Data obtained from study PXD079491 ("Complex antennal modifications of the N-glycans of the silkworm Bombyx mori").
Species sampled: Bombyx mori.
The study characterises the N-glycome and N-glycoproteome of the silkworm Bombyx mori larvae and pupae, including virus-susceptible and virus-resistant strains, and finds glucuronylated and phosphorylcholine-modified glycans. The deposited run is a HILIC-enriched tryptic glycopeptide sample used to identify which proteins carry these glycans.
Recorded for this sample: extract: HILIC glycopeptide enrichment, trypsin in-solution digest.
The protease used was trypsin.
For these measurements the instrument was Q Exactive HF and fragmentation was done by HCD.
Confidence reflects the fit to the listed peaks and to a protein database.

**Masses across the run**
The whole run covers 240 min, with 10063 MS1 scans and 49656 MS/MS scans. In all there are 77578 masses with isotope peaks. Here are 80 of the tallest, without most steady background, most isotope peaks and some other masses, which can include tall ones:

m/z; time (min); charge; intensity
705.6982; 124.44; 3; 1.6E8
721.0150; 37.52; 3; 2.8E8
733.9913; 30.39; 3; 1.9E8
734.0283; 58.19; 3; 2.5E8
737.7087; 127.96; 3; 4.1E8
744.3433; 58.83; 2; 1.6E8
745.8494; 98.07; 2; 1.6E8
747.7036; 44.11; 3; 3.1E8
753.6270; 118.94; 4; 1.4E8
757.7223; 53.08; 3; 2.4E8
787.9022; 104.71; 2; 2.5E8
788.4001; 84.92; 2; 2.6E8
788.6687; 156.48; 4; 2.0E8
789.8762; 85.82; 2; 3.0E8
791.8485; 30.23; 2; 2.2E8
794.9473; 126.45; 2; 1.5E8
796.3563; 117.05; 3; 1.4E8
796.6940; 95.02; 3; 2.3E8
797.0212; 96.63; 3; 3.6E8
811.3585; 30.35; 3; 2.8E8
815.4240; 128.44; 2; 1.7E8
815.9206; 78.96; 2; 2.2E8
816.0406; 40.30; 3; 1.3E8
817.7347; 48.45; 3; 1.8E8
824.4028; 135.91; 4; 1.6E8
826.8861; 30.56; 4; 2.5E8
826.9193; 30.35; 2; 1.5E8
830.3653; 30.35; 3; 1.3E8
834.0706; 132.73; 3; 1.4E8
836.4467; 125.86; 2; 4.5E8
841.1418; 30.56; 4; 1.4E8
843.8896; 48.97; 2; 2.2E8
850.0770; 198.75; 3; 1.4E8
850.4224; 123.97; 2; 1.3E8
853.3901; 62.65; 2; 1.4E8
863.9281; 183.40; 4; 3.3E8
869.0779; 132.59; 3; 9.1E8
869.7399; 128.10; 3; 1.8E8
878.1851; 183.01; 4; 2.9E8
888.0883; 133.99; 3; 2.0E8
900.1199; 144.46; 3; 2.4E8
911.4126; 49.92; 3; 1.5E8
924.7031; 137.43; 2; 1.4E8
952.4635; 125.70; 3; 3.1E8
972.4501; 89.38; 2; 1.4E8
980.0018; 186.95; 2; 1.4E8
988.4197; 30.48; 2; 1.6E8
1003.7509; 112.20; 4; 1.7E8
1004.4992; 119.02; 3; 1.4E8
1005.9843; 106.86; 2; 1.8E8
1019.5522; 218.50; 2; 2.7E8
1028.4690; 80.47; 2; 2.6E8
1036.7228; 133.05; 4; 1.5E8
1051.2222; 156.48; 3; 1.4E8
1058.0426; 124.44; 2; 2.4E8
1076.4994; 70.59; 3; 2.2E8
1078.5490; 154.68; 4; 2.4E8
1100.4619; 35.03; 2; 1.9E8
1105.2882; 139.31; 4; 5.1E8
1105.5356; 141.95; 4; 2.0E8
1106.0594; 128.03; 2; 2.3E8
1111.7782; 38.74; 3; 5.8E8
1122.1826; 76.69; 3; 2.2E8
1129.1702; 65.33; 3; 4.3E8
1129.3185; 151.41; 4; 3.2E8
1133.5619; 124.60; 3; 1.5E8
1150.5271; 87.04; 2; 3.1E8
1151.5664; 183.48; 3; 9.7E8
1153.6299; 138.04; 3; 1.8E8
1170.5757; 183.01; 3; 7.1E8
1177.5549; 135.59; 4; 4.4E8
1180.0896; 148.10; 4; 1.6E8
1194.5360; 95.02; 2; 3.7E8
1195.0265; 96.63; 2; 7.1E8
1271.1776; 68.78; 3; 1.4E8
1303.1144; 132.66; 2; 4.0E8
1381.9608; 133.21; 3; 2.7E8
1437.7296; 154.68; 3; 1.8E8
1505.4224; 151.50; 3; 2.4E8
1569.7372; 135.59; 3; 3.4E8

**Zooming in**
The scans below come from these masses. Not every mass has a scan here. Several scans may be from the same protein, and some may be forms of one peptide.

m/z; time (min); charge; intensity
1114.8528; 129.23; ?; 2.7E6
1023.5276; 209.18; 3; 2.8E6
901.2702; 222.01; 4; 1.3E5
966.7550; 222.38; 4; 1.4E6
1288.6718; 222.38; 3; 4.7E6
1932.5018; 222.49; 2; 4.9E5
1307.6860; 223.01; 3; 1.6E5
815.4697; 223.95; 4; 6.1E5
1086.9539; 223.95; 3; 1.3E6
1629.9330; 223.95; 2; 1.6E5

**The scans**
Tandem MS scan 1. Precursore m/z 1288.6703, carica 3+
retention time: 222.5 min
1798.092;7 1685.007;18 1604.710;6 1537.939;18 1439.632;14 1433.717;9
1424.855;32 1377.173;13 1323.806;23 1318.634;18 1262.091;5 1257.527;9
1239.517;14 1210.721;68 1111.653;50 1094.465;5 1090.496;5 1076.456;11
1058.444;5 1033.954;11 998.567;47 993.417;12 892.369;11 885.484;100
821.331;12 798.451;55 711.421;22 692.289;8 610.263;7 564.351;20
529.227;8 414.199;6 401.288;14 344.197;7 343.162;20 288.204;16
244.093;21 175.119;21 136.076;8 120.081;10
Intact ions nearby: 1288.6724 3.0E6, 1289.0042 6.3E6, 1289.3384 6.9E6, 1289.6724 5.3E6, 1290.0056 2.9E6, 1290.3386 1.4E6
Fragment annotation: {"120.081": "imm F", "136.076": "imm Y", "175.119": "y1", "244.093": "b2", "288.204": "y2", "343.162": "b3", "401.288": "y3", "414.199": "b4", "529.227": "b5", "564.351": "y4", "692.289": "b6", "711.421": "y5", "798.451": "y6", "821.331": "b7", "885.484": "y7", "892.369": "b8", "993.417": "b9", "998.567": "y8", "1076.456": "b10-H2O", "1094.465": "b10", "1111.653": "y9", "1210.721": "y10", "1239.517": "b11-H2O", "1257.527": "b11", "1323.806": "y11", "1424.855": "y12", "1439.632": "b13-H2O", "1537.939": "y13", "1604.710": "b14", "1685.007": "y14", "1798.092": "y15"}
Peptide call: NEVADYEATTYSIFYNNALFLTIVILSSFYILR
Conf.: secure, 99%
Runners-up: none
Source protein: Translocon-associated protein subunit gamma (100101160, Q2F5K1)

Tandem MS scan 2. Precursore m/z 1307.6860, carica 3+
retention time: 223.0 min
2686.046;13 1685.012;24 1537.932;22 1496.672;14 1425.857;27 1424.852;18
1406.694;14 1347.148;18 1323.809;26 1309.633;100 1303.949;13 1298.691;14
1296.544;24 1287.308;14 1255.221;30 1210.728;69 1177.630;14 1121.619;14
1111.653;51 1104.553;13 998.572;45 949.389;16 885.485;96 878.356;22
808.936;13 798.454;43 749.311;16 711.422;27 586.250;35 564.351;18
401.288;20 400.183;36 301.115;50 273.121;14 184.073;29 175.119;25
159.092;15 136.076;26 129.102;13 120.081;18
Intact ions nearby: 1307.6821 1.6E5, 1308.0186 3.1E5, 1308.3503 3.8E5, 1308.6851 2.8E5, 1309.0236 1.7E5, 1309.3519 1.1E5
Against scan 1, the neutral mass is about 57.05 Da heavier. The peaks in common include scan 1's y7, y8, y9, y10, y11, y12, y13 and y14.
Fragment annotation: {"120.081": "imm F", "136.076": "imm Y", "175.119": "y1", "273.121": "a2", "301.115": "b2", "400.183": "b3", "401.288": "y3", "564.351": "y4", "586.250": "b5", "711.422": "y5", "749.311": "b6", "798.454": "y6", "878.356": "b7", "885.485": "y7", "949.389": "b8", "998.572": "y8", "1111.653": "y9", "1210.728": "y10", "1296.544": "b11-H2O", "1323.809": "y11", "1424.852": "y12", "1425.857": "y12 M+1", "1496.672": "b13-H2O", "1537.932": "y13", "1685.012": "y14"}
Peptide call: [+57.0215]-NEVADYEATTYSIFYNNALFLTIVILSSFYILR
Conf.: favoured, 75%
Runners-up: none
Source protein: Translocon-associated protein subunit gamma (100101160, Q2F5K1), if the peptide is right

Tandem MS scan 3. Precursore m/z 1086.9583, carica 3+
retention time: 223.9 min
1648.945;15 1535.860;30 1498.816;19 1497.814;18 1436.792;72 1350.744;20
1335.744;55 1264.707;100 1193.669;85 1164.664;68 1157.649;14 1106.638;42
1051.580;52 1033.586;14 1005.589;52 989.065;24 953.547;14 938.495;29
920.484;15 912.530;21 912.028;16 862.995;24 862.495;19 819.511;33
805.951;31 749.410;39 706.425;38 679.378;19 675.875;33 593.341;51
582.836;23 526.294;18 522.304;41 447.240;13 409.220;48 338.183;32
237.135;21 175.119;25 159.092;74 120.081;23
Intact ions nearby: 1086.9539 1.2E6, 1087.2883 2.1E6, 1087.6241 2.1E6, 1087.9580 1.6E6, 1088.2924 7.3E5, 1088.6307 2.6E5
Fragment annotation: {"120.081": "imm F", "159.092": "imm W", "175.119": "y1", "237.135": "b2", "338.183": "y2", "409.220": "y3", "447.240": "int IWF", "522.304": "y4", "526.294": "b10^2+", "582.836": "b11^2+", "593.341": "y5", "675.875": "b12^2+", "679.378": "b6", "706.425": "y6", "749.410": "b13^2+", "805.951": "b14^2+", "819.511": "y7", "862.495": "b15^2+", "862.995": "b15^2+ M+1", "912.028": "b16^2+", "912.530": "b16^2+ M+1", "920.484": "b9-H2O", "938.495": "b9", "953.547": "b17-H2O^2+", "989.065": "b18-H2O^2+", "1005.589": "y8", "1033.586": "b19^2+", "1051.580": "b10", "1106.638": "y9", "1164.664": "b11", "1193.669": "y10", "1264.707": "y11", "1335.744": "y12", "1350.744": "b12", "1436.792": "y13", "1497.814": "b13", "1498.816": "b13 M+1", "1535.860": "y14", "1648.945": "y15"}
Peptide call: VHSLEISTAIIWFILVTAASTWLLALAYR
Conf.: secure, 99%
Runners-up: none
Source protein: Translocon-associated protein subunit gamma (100101160, Q2F5K1)

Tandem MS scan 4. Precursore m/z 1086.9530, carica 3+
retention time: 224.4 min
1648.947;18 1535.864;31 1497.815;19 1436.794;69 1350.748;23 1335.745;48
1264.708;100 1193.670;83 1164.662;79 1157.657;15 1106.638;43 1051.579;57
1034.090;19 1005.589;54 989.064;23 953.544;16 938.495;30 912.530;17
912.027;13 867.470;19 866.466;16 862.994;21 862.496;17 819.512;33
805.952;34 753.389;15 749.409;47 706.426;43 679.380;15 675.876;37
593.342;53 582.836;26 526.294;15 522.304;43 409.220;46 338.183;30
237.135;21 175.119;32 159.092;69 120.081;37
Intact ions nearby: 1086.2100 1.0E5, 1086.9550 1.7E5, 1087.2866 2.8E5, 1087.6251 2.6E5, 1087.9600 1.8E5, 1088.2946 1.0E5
The same precursor as scan 3. Recurring here: that scan's y8, y9, y10, y11, y12, y13, y14 and y15.
Fragment annotation: {"120.081": "imm F", "159.092": "imm W", "175.119": "y1", "237.135": "b2", "338.183": "y2", "409.220": "y3", "522.304": "y4", "526.294": "b10^2+", "582.836": "b11^2+", "593.342": "y5", "675.876": "b12^2+", "679.380": "b6", "706.426": "y6", "749.409": "b13^2+", "805.952": "b14^2+", "819.512": "y7", "862.496": "b15^2+", "862.994": "b15^2+ M+1", "912.027": "b16^2+", "912.530": "b16^2+ M+1", "938.495": "b9", "953.544": "b17-H2O^2+", "989.064": "b18-H2O^2+", "1005.589": "y8", "1051.579": "b10", "1106.638": "y9", "1164.662": "b11", "1193.670": "y10", "1264.708": "y11", "1335.745": "y12", "1350.748": "b12", "1436.794": "y13", "1497.815": "b13", "1535.864": "y14", "1648.947": "y15"}
Peptide call: VHSLEISTAIIWFILVTAASTWLLALAYR
Conf.: secure, 99%
Runners-up: none
Source protein: Translocon-associated protein subunit gamma (100101160, Q2F5K1)

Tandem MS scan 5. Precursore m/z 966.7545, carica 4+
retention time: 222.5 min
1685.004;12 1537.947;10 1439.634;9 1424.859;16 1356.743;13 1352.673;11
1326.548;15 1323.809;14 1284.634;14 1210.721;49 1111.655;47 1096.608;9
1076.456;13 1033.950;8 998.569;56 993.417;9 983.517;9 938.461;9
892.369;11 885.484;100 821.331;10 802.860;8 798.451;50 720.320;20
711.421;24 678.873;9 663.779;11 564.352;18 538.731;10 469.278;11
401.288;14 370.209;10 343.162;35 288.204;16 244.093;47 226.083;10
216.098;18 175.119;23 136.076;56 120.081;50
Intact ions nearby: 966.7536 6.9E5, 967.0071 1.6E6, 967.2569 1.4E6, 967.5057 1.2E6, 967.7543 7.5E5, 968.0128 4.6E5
The same neutral mass as scan 1, in a different charge state and at about the same time. Recurring here: scan 1's y7, y8, y9, y10, y11, y12, y13 and y14.
Fragment annotation: {"120.081": "imm F", "136.076": "imm Y", "175.119": "y1", "216.098": "a2", "226.083": "b2-H2O", "244.093": "b2", "288.204": "y2", "343.162": "b3", "401.288": "y3", "564.352": "y4", "711.421": "y5", "798.451": "y6", "821.331": "b7", "885.484": "y7", "892.369": "b8", "993.417": "b9", "998.569": "y8", "1076.456": "b10-H2O", "1111.655": "y9", "1210.721": "y10", "1323.809": "y11", "1326.548": "b12-H2O", "1424.859": "y12", "1439.634": "b13-H2O", "1537.947": "y13", "1685.004": "y14"}
Peptide call: NEVADYEATTYSIFYNNALFLTIVILSSFYILR
Conf.: secure, 99%
Runners-up: none
Source protein: Translocon-associated protein subunit gamma (100101160, Q2F5K1)

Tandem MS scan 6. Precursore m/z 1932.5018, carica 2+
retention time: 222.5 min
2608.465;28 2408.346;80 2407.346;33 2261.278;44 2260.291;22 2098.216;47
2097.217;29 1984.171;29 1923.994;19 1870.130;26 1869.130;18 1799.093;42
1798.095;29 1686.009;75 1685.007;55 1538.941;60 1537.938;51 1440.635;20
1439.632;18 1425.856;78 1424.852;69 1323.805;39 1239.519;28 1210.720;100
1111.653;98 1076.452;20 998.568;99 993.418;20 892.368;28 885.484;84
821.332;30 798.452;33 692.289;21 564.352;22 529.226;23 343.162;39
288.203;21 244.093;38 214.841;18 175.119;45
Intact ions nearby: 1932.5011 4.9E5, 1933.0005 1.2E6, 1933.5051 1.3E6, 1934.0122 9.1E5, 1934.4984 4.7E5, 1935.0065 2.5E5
The same neutral mass as scan 1, at another charge and at about the same time. Shared peaks include scan 1's y8, y9, y10, y11, y12, y13, y14 and y15.
Fragment annotation: {"175.119": "y1", "244.093": "b2", "288.203": "y2", "343.162": "b3", "529.226": "b5", "564.352": "y4", "692.289": "b6", "798.452": "y6", "821.332": "b7", "885.484": "y7", "892.368": "b8", "993.418": "b9", "998.568": "y8", "1076.452": "b10-H2O", "1111.653": "y9", "1210.720": "y10", "1239.519": "b11-H2O", "1323.805": "y11", "1424.852": "y12", "1425.856": "y12 M+1", "1439.632": "b13-H2O", "1440.635": "b13-H2O M+1", "1537.938": "y13", "1538.941": "y13 M+1", "1685.007": "y14", "1686.009": "y14 M+1", "1798.095": "y15", "1799.093": "y15 M+1", "1869.130": "y16", "1870.130": "y16 M+1", "1923.994": "parent-NH3^2+", "2097.217": "y18", "2098.216": "y18 M+1", "2260.291": "y19", "2261.278": "y19 M+1", "2407.346": "y20", "2408.346": "y20 M+1"}
Peptide call: NEVADYEATTYSIFYNNALFLTIVILSSFYILR
Conf.: secure, 99%
Runners-up: none
Source protein: Translocon-associated protein subunit gamma (100101160, Q2F5K1)

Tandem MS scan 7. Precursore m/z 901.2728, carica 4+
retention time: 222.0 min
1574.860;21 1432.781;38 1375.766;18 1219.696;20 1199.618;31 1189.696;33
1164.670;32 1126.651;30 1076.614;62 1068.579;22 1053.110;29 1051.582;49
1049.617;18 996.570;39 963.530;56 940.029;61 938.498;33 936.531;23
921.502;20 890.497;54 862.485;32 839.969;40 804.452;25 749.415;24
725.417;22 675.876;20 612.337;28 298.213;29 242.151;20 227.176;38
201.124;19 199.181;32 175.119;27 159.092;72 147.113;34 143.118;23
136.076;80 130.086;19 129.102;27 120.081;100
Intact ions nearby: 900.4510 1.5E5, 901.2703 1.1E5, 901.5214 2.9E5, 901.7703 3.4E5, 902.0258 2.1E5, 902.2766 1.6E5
Relative to scan 3, this peptide measures about 343.21 Da heavier. Shared peaks include that scan's b9, b10, b11, b12^2+, b13^2+ and b15^2+. Shifted by that mass: that scan's y5 to 936.531 (y8 here), y6 to 1049.617 (y9 here).
Fragment annotation: {"120.081": "imm F", "129.102": "y1-H2O", "130.086": "y1-NH3", "136.076": "imm Y", "147.113": "y1", "159.092": "imm W", "199.181": "int II-CO", "201.124": "int SL", "227.176": "int II", "298.213": "int AII", "675.876": "b12^2+", "725.417": "y12^2+", "749.415": "b13^2+", "804.452": "y14^2+", "839.969": "y15^2+", "862.485": "b15^2+", "890.497": "y16^2+", "936.531": "y8", "938.498": "b9", "940.029": "y17^2+", "996.570": "y18^2+", "1049.617": "y9", "1051.582": "b10", "1053.110": "y19^2+", "1126.651": "y20^2+", "1164.670": "b11", "1219.696": "y21^2+", "1432.781": "y12-NH3"}
Peptide call: VHSLEISTAIIWFILVTAASTWLLALAYRNTK
Conf.: probable, 90%
Runners-up: none
Source protein: Translocon-associated protein subunit gamma (100101160, Q2F5K1)
Apparently also in the isolation window: VAALSLLVSFQVYLMFNFISEAIK (3+), giving b3 242.151, y8 921.502, y9 1068.579, y10 1199.618

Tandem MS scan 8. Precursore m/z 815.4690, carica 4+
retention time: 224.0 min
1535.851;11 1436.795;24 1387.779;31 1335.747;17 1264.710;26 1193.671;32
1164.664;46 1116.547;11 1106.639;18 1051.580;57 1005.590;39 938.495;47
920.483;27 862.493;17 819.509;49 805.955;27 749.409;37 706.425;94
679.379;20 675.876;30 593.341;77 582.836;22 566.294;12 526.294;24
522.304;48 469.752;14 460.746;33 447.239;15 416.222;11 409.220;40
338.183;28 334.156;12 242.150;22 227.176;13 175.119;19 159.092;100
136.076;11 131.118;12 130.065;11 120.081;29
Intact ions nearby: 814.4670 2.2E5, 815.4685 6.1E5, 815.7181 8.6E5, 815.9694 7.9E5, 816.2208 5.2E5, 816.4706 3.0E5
The same neutral mass as scan 3, at another charge and at about the same time. Recurring here: scan 3's y7, y8, y9, y10, y11, y12, y13 and y14.
Fragment annotation: {"120.081": "imm F", "136.076": "imm Y", "159.092": "imm W", "175.119": "y1", "227.176": "int II", "334.156": "int WF", "338.183": "y2", "409.220": "y3", "447.239": "int IWF", "460.746": "b9-H2O^2+", "469.752": "b9^2+", "522.304": "y4", "526.294": "b10^2+", "566.294": "b5", "582.836": "b11^2+", "593.341": "y5", "675.876": "b12^2+", "679.379": "b6", "706.425": "y6", "749.409": "b13^2+", "805.955": "b14^2+", "819.509": "y7", "862.493": "b15^2+", "920.483": "b9-H2O", "938.495": "b9", "1005.590": "y8", "1051.580": "b10", "1106.639": "y9", "1164.664": "b11", "1193.671": "y10", "1264.710": "y11", "1335.747": "y12", "1436.795": "y13", "1535.851": "y14"}
Peptide call: VHSLEISTAIIWFILVTAASTWLLALAYR
Conf.: secure, 99%
Runners-up: none
Source protein: Translocon-associated protein subunit gamma (100101160, Q2F5K1)

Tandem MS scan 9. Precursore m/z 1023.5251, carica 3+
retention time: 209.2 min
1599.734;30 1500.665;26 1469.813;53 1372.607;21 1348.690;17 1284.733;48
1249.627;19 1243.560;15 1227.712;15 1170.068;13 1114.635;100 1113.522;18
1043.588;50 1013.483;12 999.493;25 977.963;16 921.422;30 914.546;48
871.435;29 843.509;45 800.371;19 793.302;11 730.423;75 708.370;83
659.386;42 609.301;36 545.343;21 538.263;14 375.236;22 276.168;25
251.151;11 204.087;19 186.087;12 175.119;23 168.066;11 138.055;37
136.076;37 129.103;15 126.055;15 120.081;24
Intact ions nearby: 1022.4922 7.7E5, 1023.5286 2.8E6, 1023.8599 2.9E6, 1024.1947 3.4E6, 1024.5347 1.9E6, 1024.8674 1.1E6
Fragment annotation: {"136.076": "imm Y", "175.119": "y1", "186.087": "int GQ", "251.151": "b2", "276.168": "y2", "375.236": "y3", "538.263": "b5", "545.343": "y5", "609.301": "b6", "659.386": "y6", "708.370": "b7", "730.423": "y7", "800.371": "b14^2+", "843.509": "y8", "871.435": "b8", "914.546": "y9", "921.422": "b17^2+", "977.963": "b18^2+", "999.493": "b9", "1013.483": "b19^2+", "1043.588": "y10", "1113.522": "b21^2+", "1114.635": "y11", "1170.068": "b22^2+", "1227.712": "y12", "1243.560": "b11", "1284.733": "y13", "1372.607": "b12", "1469.813": "y15", "1500.665": "b13", "1599.734": "b14"}
Peptide call: HIDTAAVYQDEEQVGQGIAEAIANGLVTR
Conf.: secure, 99%
Runners-up: none
Source protein: Aldo-keto reductase AKR2E4 (akr2e, H9JTG9)

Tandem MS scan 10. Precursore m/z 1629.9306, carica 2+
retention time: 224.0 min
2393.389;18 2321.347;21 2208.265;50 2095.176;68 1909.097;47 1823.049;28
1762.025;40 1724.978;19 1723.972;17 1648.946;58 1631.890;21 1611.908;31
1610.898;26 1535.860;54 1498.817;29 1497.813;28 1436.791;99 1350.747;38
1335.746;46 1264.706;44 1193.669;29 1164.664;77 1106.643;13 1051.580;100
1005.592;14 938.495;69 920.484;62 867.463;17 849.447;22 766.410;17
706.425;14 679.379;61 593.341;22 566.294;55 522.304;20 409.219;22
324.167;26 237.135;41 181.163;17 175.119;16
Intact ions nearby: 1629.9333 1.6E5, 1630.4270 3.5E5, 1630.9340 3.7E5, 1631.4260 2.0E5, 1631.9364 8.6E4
Same neutral mass as scan 8, at another charge and at about the same time. Shared peaks include scan 8's y6, y8, y9, y10, y11, y12, y13 and y14.
Fragment annotation: {"175.119": "y1", "237.135": "b2", "324.167": "b3", "409.219": "y3", "522.304": "y4", "566.294": "b5", "593.341": "y5", "679.379": "b6", "706.425": "y6", "766.410": "b7", "849.447": "b8-H2O", "867.463": "b8", "920.484": "b9-H2O", "938.495": "b9", "1005.592": "y8", "1051.580": "b10", "1106.643": "y9", "1164.664": "b11", "1193.669": "y10", "1264.706": "y11", "1335.746": "y12", "1350.747": "b12", "1436.791": "y13", "1497.813": "b13", "1498.817": "b13 M+1", "1535.860": "y14", "1610.898": "b14", "1611.908": "b14 M+1", "1648.946": "y15", "1723.972": "b15", "1724.978": "b15 M+1", "1762.025": "y16", "1823.049": "b16", "1909.097": "y17", "2095.176": "y18", "2208.265": "y19", "2321.347": "y20"}
Peptide call: VHSLEISTAIIWFILVTAASTWLLALAYR
Conf.: secure, 99%
Runners-up: none
Source protein: Translocon-associated protein subunit gamma (100101160, Q2F5K1)

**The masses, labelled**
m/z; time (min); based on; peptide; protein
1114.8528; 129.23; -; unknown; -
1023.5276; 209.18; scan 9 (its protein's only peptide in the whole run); HIDTAAVYQDEEQVGQGIAEAIANGLVTR; akr2e (rests on one peptide)
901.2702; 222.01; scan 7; VHSLEISTAIIWFILVTAASTWLLALAYRNTK; Translocon-associated protein subunit gamma (Q2F5K1)
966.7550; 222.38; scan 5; NEVADYEATTYSIFYNNALFLTIVILSSFYILR; Translocon-associated protein subunit gamma (Q2F5K1)
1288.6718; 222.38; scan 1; NEVADYEATTYSIFYNNALFLTIVILSSFYILR; Translocon-associated protein subunit gamma (Q2F5K1)
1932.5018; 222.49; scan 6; NEVADYEATTYSIFYNNALFLTIVILSSFYILR; Translocon-associated protein subunit gamma (Q2F5K1)
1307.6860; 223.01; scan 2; [+57.0215]-NEVADYEATTYSIFYNNALFLTIVILSSFYILR (uncertain); Translocon-associated protein subunit gamma (Q2F5K1), if the peptide is right
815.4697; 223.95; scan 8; VHSLEISTAIIWFILVTAASTWLLALAYR; Translocon-associated protein subunit gamma (Q2F5K1)
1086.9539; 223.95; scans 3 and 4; VHSLEISTAIIWFILVTAASTWLLALAYR; Translocon-associated protein subunit gamma (Q2F5K1)
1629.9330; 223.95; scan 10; VHSLEISTAIIWFILVTAASTWLLALAYR; Translocon-associated protein subunit gamma (Q2F5K1)

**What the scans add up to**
- Scans 1, 3, 4, 5, 6, 7, 8 and 10: 3 peptides of Translocon-associated protein subunit gamma (100101160, Q2F5K1). These scans cover residues 50-81 and 124-156 of its 183 residues. Scan 2 may belong here too.